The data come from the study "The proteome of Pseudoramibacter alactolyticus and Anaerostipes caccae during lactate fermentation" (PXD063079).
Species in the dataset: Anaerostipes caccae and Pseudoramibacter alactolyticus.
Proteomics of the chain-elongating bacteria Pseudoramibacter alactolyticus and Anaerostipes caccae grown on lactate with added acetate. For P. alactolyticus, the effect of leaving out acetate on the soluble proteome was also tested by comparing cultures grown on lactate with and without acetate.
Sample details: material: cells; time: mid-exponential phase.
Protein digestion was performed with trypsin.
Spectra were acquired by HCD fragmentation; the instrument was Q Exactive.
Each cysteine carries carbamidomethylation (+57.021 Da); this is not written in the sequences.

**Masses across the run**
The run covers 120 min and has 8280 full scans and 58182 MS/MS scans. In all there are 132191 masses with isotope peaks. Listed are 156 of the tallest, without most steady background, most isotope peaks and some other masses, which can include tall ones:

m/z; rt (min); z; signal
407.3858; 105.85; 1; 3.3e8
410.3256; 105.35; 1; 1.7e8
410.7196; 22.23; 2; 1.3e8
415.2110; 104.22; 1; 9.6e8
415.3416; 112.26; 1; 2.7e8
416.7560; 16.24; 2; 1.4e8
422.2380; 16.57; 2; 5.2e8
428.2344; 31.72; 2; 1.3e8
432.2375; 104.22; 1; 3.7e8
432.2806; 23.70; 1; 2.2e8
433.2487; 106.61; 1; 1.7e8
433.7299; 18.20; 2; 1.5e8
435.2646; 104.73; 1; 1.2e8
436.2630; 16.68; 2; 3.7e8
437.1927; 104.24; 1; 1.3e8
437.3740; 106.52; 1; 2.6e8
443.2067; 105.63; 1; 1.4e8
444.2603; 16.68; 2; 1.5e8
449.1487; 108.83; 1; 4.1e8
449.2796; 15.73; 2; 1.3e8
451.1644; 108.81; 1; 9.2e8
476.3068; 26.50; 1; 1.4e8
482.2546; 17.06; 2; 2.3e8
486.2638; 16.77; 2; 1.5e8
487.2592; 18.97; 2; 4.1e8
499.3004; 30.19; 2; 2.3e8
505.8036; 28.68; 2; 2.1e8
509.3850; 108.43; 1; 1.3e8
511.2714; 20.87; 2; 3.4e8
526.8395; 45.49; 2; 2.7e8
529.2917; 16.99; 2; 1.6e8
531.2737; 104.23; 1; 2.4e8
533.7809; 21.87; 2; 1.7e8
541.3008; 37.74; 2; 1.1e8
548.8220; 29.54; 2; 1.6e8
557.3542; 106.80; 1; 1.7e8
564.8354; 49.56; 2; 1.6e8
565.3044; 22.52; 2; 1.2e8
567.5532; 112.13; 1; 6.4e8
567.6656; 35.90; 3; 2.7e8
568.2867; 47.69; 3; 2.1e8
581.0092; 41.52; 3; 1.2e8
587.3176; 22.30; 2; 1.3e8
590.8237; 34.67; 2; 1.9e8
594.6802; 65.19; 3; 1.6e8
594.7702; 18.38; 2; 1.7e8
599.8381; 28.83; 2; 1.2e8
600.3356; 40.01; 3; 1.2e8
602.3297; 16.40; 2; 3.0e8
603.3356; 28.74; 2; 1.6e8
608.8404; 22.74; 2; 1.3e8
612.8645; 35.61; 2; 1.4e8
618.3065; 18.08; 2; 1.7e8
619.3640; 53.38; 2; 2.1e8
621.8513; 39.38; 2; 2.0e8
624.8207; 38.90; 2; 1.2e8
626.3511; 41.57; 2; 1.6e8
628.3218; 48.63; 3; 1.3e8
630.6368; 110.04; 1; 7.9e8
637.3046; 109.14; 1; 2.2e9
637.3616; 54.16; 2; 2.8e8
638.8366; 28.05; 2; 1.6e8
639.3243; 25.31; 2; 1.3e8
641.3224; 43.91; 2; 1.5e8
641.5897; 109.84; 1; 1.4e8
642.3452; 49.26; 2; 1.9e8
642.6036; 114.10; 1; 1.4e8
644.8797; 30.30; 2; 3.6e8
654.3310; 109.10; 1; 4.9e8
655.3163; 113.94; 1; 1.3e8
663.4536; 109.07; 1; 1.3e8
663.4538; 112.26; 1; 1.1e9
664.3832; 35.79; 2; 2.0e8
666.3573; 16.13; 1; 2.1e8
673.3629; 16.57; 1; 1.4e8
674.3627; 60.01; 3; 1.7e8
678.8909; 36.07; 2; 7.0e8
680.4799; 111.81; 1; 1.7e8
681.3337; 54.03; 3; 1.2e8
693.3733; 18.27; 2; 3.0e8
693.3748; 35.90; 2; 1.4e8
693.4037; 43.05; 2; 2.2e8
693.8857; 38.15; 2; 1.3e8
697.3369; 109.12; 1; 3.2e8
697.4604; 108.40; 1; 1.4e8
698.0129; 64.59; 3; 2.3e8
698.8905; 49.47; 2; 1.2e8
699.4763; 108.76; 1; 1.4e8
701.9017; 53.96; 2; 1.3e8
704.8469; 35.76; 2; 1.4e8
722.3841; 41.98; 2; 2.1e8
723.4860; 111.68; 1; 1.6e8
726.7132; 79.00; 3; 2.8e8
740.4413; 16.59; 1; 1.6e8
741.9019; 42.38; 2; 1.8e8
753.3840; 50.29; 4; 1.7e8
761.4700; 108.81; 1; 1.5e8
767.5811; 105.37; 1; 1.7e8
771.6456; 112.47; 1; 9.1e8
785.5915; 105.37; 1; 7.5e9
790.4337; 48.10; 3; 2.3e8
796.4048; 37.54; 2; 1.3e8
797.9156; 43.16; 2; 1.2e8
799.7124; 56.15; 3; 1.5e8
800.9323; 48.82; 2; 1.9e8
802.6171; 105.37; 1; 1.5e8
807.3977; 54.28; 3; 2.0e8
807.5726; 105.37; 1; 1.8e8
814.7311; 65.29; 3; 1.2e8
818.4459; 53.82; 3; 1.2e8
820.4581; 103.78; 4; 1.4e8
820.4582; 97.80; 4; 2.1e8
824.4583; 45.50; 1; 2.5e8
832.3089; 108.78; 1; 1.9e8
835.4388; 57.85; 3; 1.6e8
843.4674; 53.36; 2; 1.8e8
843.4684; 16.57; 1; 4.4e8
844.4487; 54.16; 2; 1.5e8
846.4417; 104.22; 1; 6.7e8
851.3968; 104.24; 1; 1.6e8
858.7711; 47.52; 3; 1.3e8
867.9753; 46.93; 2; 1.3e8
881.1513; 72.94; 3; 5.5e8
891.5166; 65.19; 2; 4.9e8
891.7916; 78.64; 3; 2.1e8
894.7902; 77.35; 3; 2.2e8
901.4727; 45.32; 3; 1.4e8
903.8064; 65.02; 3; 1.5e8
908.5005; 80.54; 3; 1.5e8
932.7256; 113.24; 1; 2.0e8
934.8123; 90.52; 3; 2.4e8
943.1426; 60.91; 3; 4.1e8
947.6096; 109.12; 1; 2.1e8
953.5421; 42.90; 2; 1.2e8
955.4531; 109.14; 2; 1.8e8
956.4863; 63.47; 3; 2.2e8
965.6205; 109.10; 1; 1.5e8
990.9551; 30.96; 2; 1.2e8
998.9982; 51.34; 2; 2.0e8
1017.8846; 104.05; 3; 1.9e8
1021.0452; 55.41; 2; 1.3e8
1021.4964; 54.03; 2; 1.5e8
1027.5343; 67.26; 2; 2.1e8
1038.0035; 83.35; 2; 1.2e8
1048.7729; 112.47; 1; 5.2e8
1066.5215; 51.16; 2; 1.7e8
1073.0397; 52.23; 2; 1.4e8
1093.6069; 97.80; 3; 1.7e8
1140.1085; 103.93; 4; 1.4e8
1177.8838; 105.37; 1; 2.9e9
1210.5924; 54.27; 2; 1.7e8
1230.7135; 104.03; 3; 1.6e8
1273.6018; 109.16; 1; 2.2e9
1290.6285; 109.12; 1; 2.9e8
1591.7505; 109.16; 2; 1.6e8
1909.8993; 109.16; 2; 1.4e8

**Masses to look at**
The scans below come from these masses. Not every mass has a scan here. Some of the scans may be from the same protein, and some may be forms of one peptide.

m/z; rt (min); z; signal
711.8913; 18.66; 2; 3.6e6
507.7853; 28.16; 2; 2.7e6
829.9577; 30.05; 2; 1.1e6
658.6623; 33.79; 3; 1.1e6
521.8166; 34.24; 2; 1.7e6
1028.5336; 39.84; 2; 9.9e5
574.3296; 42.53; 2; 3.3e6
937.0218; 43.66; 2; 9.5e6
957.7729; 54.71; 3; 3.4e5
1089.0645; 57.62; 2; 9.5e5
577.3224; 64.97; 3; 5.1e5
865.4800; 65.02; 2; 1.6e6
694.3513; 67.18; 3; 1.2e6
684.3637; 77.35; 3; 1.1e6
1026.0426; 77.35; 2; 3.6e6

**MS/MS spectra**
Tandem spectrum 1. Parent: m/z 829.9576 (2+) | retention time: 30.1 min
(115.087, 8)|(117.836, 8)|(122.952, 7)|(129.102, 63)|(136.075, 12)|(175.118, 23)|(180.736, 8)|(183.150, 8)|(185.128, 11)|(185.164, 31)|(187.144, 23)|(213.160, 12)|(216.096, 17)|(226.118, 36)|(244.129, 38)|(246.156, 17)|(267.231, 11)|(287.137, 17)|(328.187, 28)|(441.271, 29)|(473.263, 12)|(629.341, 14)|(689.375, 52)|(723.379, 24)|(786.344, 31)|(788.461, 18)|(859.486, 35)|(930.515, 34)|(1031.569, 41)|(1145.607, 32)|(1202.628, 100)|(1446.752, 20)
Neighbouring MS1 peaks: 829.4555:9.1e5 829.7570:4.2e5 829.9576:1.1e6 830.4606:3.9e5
Putative IDs: {"VLDKGNTAAVAQMIAR picked at isotope +1": "99%"}
Explained peaks: [(1202.63, "y12"), (689.38, "y6"), (1031.57, "y10"), (244.13, "int DK"), (859.49, "y8"), (930.52, "y9"), (1145.61, "y11"), (185.16, "a2"), (328.19, "b3"), (723.38, "y14^2+"), (175.12, "y1"), (246.16, "y2"), (216.10, "int NT"), (287.14, "int NTA"), (213.16, "b2"), (185.13, "int IA")]

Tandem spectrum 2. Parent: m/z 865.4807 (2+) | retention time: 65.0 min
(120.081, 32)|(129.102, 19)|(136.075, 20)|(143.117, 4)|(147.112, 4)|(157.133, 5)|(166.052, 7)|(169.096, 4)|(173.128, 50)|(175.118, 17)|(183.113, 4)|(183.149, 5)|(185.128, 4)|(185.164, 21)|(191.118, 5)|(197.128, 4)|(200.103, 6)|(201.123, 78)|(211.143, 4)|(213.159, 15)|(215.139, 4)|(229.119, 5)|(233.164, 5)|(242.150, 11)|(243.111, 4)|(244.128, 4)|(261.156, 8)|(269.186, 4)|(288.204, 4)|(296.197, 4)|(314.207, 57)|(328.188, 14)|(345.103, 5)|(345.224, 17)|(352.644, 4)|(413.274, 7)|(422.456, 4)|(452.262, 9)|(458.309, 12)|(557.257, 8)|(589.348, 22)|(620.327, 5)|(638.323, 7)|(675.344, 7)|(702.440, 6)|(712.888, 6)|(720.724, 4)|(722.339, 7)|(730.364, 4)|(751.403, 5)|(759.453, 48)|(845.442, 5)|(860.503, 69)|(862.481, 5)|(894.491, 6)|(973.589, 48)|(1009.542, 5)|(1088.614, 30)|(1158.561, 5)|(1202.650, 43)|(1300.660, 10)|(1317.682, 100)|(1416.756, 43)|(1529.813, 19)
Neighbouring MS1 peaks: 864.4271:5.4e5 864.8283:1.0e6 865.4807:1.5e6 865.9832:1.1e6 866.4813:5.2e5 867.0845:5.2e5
Putative IDs: {"SILVDNDLTGLMLGLR": "99%"}
Explained peaks: [(1317.68, "y12"), (201.12, "b2"), (860.50, "y8"), (314.21, "b3"), (173.13, "a2"), (973.59, "y9"), (759.45, "y7"), (1202.65, "y11"), (1416.76, "y13"), (1088.61, "y10"), (589.35, "y5"), (185.16, "int LV-CO"), (1529.81, "y14"), (175.12, "y1"), (345.22, "y3"), (213.16, "int LV"), (328.19, "int LVD"), (458.31, "y4"), (1300.66, "y12-NH3"), (413.27, "b4"), (702.44, "y6"), (229.12, "int DL"), (345.10, "int DND"), (296.20, "b3-H2O"), (215.14, "int LT"), (288.20, "y2"), (183.11, "b2-H2O"), (197.13, "int LT-H2O")]

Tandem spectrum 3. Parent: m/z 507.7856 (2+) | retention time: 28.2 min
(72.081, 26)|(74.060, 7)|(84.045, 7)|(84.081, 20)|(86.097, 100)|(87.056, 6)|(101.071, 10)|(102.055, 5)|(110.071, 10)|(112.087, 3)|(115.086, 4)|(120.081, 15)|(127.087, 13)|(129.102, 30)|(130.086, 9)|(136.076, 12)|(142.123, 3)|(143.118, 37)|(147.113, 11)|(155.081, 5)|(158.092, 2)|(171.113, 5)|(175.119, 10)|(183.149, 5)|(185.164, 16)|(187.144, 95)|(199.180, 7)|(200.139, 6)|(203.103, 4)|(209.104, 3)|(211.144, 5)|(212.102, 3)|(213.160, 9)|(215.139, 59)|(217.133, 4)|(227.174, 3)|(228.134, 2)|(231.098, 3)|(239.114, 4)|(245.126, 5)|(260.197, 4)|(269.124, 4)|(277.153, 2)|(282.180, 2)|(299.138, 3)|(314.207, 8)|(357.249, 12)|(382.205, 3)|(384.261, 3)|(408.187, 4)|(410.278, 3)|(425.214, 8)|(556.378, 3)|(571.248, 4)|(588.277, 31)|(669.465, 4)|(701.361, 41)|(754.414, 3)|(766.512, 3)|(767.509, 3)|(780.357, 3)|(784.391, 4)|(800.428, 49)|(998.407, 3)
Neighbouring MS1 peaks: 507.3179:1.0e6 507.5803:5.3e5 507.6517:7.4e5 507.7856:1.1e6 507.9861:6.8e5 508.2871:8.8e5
Putative IDs: {"TLVIYYSR": "99%"}
Explained peaks: [(86.10, "L/I immonium"), (187.14, "a2"), (215.14, "b2"), (800.43, "y6"), (701.36, "y5"), (588.28, "y4"), (72.08, "V immonium"), (185.16, "int LV-CO"), (136.08, "Y immonium"), (175.12, "y1"), (213.16, "int LV"), (314.21, "b3"), (425.21, "y3"), (74.06, "a1"), (245.13, "y2-NH3"), (408.19, "y3-NH3"), (571.25, "y4-NH3"), (112.09, "R-NH3 immonium"), (277.15, "int IY"), (158.09, "y1-NH3")]
Likely interfering peptide: GPNIKPFPLAKPLK, 3+, precursor 507.32. Ions: y1 147.11, b2 155.08, y2 260.20, b3 269.12, y3 357.25, b4 382.21, y5 556.38, y6 669.47, y7 766.51

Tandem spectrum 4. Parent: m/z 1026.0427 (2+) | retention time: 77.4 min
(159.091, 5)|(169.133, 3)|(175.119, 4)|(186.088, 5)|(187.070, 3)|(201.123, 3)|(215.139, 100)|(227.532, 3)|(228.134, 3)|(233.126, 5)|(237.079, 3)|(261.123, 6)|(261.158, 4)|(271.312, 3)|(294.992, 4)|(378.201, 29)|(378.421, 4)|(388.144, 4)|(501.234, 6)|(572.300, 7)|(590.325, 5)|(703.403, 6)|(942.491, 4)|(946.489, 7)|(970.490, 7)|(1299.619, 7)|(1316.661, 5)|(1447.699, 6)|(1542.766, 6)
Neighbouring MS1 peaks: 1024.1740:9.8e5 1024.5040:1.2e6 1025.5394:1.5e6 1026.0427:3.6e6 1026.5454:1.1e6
Putative IDs: {"FLTEVLENLSDANLIYPV picked at isotope +1": "85%", "FLTEVLENLSDAN[Deamidated]LIYPV": "5%"}
The 1 Da shift has two readings: isotope or deamidation.
Explained peaks for the leading candidate: [(215.14, "y2"), (378.20, "y3"), (572.30, "b5-H2O"), (946.49, "b8"), (261.12, "int YP"), (703.40, "b6"), (1542.77, "b14-NH3"), (233.13, "int YP-CO"), (590.33, "b5"), (186.09, "int AN"), (261.16, "b2"), (388.14, "int SDAN"), (228.13, "int NL"), (201.12, "int LS"), (187.07, "int DA")]

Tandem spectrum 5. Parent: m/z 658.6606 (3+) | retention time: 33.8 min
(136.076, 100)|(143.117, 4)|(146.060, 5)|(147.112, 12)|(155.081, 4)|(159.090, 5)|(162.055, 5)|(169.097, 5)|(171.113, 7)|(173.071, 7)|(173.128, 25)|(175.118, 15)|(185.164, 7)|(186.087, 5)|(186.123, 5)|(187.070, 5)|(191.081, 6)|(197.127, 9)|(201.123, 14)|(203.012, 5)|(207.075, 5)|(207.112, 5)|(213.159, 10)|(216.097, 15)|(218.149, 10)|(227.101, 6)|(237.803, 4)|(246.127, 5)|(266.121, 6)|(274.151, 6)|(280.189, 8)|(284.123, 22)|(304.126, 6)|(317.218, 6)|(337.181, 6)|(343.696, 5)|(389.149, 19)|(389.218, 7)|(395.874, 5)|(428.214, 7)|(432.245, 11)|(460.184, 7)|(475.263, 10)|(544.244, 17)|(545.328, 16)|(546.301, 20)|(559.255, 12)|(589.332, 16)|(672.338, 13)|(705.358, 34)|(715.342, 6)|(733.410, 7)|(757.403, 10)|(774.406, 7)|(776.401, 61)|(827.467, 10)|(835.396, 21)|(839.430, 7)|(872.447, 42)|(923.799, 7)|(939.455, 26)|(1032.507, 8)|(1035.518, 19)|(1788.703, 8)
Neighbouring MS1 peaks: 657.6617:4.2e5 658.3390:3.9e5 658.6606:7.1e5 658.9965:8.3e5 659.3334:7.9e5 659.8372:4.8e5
Putative IDs: {"TVKPYPADYYACIDVAK": "99%"}
Explained peaks: [(136.08, "Y immonium"), (776.40, "y7"), (872.45, "b8"), (705.36, "y6"), (939.46, "y8"), (173.13, "a2"), (284.12, "int PAD"), (1035.52, "b9"), (389.15, "int CID"), (545.33, "y5"), (589.33, "b5"), (201.12, "b2"), (147.11, "y1"), (432.25, "y4"), (218.15, "y2"), (389.22, "int KPY"), (428.21, "b8-NH3^2+"), (171.11, "int VA"), (460.18, "int ACID"), (317.22, "y3"), (343.70, "b6^2+"), (169.10, "int PA"), (187.07, "int AD"), (143.12, "int VA-CO")]

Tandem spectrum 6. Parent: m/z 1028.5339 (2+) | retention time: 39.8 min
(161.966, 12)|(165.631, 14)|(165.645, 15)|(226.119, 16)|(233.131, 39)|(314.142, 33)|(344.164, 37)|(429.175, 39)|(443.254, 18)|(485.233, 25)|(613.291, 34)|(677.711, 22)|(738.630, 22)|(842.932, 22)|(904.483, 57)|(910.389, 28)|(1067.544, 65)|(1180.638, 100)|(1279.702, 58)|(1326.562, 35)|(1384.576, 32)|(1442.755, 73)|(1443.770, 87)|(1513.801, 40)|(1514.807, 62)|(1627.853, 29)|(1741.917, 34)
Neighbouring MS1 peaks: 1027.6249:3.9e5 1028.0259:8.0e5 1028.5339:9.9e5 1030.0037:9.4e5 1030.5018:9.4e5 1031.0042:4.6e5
Putative IDs: {"NAQDLAYVLYTSGTTGRPK picked at isotope +1": "90%"}
Explained peaks: [(1180.64, "y11"), (1443.77, "y13 iso1"), (1442.76, "y13"), (1067.54, "y10"), (1514.81, "y14 iso1"), (1279.70, "y12"), (904.48, "y9"), (1513.80, "y14"), (429.18, "b4"), (1741.92, "y16"), (613.29, "b6"), (314.14, "b3")]

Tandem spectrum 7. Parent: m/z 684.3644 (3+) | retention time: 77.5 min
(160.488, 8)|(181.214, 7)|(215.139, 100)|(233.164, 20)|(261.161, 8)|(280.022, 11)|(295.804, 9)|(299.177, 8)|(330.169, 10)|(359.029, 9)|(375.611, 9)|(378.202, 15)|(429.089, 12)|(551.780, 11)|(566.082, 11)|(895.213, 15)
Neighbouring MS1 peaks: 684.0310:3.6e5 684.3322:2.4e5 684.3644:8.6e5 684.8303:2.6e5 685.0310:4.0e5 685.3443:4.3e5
Putative IDs: {"FLTEVLENLSDANLIYPV picked at isotope +1": "60%", "anything else": "40%"}
Explained peaks: [(215.14, "y2"), (233.16, "a2"), (378.20, "y3"), (261.16, "b2")]

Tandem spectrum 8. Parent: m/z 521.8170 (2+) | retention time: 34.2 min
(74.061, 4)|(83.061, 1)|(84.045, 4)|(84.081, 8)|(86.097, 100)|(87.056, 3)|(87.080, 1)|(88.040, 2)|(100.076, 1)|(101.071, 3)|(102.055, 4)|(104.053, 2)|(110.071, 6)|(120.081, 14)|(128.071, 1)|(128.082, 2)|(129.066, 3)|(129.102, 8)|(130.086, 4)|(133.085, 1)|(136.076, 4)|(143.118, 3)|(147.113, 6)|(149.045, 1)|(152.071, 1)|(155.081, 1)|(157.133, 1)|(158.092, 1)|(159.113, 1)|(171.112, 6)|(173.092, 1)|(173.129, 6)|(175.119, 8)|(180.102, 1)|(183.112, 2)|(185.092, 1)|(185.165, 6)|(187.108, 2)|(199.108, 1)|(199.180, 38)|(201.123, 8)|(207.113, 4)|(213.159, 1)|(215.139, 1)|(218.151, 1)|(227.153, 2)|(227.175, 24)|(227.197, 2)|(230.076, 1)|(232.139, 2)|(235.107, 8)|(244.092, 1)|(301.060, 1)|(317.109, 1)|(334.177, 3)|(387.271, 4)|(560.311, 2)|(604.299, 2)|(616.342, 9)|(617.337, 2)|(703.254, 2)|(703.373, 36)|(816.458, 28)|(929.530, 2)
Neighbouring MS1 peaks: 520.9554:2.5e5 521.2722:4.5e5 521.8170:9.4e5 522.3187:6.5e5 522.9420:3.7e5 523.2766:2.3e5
Putative IDs: {"LLISGGDVLR": "90%"}
Explained peaks: [(86.10, "L/I immonium"), (199.18, "a2"), (703.37, "y7"), (816.46, "y8"), (227.18, "b2"), (616.34, "y6"), (201.12, "int IS"), (175.12, "y1"), (173.13, "int IS-CO"), (185.17, "int VL-CO"), (387.27, "y3"), (88.04, "D immonium"), (183.11, "int IS-H2O"), (158.09, "y1-NH3"), (317.11, "int SGGD"), (230.08, "int GGD"), (213.16, "int VL")]

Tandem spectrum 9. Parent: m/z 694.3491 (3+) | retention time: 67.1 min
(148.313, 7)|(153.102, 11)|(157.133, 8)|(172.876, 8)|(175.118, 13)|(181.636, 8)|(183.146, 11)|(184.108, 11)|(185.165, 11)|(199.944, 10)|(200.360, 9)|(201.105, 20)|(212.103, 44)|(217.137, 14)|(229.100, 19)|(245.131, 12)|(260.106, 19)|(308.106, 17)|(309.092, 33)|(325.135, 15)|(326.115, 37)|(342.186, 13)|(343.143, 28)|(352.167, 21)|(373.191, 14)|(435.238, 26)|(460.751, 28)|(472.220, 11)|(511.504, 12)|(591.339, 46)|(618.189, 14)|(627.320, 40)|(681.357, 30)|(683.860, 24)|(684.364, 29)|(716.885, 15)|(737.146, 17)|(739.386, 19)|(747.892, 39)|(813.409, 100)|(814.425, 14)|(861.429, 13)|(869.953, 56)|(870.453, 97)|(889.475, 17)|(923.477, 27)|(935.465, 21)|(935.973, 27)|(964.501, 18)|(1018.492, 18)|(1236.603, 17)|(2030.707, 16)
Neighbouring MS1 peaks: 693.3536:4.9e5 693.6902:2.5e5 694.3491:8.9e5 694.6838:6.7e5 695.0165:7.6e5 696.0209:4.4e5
Putative IDs: {"NPMLMQIFADITDRPYR": "99%"}
Explained peaks: [(813.41, "y13^2+"), (870.45, "y14^2+ iso1"), (869.95, "y14^2+"), (591.34, "y4"), (212.10, "b2"), (627.32, "y10^2+"), (747.89, "y12^2+"), (326.12, "b3-NH3"), (684.36, "y11^2+ iso1"), (460.75, "y7^2+"), (343.14, "b3"), (935.97, "y15^2+ iso1"), (435.24, "y3"), (683.86, "y11^2+"), (935.47, "y15^2+"), (201.11, "int PM-CO"), (739.39, "y12-NH3^2+"), (229.10, "int PM"), (260.11, "int MQ"), (1018.49, "y8-NH3"), (1236.60, "y10-NH3"), (325.14, "b3-H2O"), (373.19, "int LMQ"), (217.14, "int ML-CO"), (342.19, "int PML"), (175.12, "y1"), (861.43, "y14-NH3^2+"), (245.13, "int ML"), (184.11, "a2")]

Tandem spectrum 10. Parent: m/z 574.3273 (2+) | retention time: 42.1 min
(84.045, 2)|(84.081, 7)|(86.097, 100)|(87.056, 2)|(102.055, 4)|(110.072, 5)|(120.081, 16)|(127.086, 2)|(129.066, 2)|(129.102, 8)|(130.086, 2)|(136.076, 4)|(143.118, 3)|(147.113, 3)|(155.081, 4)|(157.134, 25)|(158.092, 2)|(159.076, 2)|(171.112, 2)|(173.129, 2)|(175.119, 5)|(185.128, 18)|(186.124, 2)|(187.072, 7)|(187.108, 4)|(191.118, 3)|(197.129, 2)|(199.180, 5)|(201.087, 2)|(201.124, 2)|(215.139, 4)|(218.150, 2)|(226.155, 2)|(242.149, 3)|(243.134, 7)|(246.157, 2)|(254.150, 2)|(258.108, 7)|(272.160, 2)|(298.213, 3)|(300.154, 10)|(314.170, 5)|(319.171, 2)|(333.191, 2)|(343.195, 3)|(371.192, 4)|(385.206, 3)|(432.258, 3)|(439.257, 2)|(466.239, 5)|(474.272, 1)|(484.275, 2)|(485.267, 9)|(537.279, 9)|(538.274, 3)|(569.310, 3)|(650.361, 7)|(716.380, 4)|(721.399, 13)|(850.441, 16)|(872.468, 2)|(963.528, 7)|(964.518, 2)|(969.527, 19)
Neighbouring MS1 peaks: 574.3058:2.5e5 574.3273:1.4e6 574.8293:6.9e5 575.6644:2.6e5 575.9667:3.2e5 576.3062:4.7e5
Putative IDs: {"ALIEAIAFGSR": "99%"}
Explained peaks: [(86.10, "L/I immonium"), (157.13, "a2"), (185.13, "b2"), (850.44, "y8"), (120.08, "F immonium"), (721.40, "y7"), (537.28, "y5"), (963.53, "y9"), (243.13, "int IE"), (650.36, "y6"), (314.17, "int IEA"), (466.24, "y4"), (175.12, "y1"), (215.14, "int IE-CO"), (102.06, "E immonium"), (385.21, "int EAIA"), (298.21, "b3"), (201.09, "int EA"), (319.17, "y3"), (84.05, "E-H2O immonium"), (158.09, "y1-NH3")]

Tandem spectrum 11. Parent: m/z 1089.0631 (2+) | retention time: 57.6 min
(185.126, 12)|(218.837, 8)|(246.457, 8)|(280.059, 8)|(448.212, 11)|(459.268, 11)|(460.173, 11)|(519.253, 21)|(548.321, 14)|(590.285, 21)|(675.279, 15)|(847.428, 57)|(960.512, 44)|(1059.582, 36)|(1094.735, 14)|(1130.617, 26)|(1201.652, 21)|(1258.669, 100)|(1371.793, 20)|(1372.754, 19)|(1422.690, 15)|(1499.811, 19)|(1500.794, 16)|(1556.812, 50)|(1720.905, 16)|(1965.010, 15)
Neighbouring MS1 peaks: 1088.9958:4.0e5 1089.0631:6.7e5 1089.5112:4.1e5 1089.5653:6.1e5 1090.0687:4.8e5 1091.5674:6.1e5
Putative IDs: {"IAGSEYGGALGAAVLGSLAAGSER": "99%"}
Explained peaks: [(1258.67, "y14"), (847.43, "y9"), (1556.81, "y18"), (960.51, "y10"), (1059.58, "y11"), (1130.62, "y12"), (519.25, "y5"), (590.29, "y6"), (1201.65, "y13"), (1499.81, "y17"), (185.13, "b2"), (448.21, "y4")]

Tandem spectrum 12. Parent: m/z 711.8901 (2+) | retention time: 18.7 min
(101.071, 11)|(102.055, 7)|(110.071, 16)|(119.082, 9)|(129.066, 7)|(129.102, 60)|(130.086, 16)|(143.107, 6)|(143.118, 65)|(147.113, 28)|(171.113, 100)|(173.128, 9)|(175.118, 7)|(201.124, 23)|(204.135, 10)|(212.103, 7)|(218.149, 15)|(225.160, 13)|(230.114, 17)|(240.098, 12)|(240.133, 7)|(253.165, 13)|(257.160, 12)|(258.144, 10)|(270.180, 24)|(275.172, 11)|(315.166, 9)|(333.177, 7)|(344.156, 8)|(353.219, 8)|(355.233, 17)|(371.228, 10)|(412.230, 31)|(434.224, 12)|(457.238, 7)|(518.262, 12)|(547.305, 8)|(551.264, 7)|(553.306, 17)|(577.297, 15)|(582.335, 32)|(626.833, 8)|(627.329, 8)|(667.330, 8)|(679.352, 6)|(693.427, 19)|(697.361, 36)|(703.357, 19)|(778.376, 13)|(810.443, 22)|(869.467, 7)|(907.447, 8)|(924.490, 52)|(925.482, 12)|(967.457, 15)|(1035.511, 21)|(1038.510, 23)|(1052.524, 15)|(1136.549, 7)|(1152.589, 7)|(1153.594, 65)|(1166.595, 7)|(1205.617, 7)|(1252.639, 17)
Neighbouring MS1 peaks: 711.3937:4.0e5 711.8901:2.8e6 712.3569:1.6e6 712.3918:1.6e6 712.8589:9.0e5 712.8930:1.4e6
Putative IDs: {"AVVTQNIDGLHQK": "99%"}
Explained peaks: [(171.11, "b2"), (1153.59, "y10"), (143.12, "a2"), (129.10, "y1-H2O"), (924.49, "y8"), (697.36, "y6"), (582.34, "y5"), (412.23, "y3"), (147.11, "y1"), (270.18, "b3"), (201.12, "int VT"), (810.44, "y7"), (1035.51, "y9-NH3"), (230.11, "int TQ"), (130.09, "y1-NH3"), (110.07, "H immonium"), (577.30, "y10^2+"), (257.16, "y2-H2O"), (518.26, "y9-NH3^2+"), (101.07, "Q immonium"), (275.17, "y2"), (258.14, "y2-NH3"), (371.23, "b4"), (173.13, "int VT-CO"), (627.33, "y11^2+ iso1"), (353.22, "b4-H2O"), (626.83, "y11^2+"), (344.16, "int TQN"), (212.10, "int TQ-H2O"), (457.24, "int TQNI"), (679.35, "y6-H2O")]

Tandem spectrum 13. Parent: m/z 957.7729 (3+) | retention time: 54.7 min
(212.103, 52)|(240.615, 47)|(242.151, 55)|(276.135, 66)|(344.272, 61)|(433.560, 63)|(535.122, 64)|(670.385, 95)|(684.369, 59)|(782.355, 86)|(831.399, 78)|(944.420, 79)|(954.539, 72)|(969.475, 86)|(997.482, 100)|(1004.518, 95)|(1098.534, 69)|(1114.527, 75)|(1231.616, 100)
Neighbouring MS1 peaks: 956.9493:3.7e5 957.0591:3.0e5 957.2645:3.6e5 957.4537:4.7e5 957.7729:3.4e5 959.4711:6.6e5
Putative IDs: unknown

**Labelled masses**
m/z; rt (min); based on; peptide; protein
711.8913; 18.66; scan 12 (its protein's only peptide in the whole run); AVVTQNIDGLHQK; cobB (rests on one peptide)
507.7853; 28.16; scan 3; TLVIYYSR; Flavodoxin-like domain-containing protein (E6MHA3)
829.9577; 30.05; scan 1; VLDKGNTAAVAQMIAR picked at isotope +1; Flavodoxin-like domain-containing protein (E6MHA3)
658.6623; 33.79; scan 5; TVKPYPADYYACIDVAK; Flavodoxin-like domain-containing protein (E6MHA3)
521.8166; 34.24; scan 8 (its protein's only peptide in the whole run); LLISGGDVLR; AMP-binding enzyme (E6MFZ0) (rests on one peptide)
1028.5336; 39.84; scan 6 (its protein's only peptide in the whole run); NAQDLAYVLYTSGTTGRPK picked at isotope +1; AMP-binding enzyme (E6MFZ0) (rests on one peptide)
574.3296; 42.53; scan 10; ALIEAIAFGSR; araB
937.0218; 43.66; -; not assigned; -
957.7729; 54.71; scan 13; not assigned; -
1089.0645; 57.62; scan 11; IAGSEYGGALGAAVLGSLAAGSER; araB
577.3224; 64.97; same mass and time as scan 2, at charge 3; SILVDNDLTGLMLGLR; araB
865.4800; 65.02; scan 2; SILVDNDLTGLMLGLR; araB
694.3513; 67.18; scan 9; NPMLMQIFADITDRPYR; araB
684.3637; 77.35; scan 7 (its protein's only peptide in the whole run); FLTEVLENLSDANLIYPV picked at isotope +1 (uncertain); luxS, if the peptide is right (rests on one peptide)
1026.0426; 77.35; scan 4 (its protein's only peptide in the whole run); FLTEVLENLSDANLIYPV picked at isotope +1; luxS (rests on one peptide)

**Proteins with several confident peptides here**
- Scans 1, 3 and 5: 3 peptides of Flavodoxin-like domain-containing protein (HMP0721_1388, E6MHA3). These scans cover residues 6-13, 25-40 and 51-67 of its 174 residues.
- Scans 2, 9, 10 and 11: 4 peptides of Ribulokinase (araB, E6MHY2). These scans cover residues 390-405, 416-426 and 452-492 of its 559 residues.
- Scans 6 and 8: 2 peptides of AMP-binding enzyme (HMP0721_0923, E6MFZ0). These scans cover residues 137-155 and 256-265 of its 489 residues.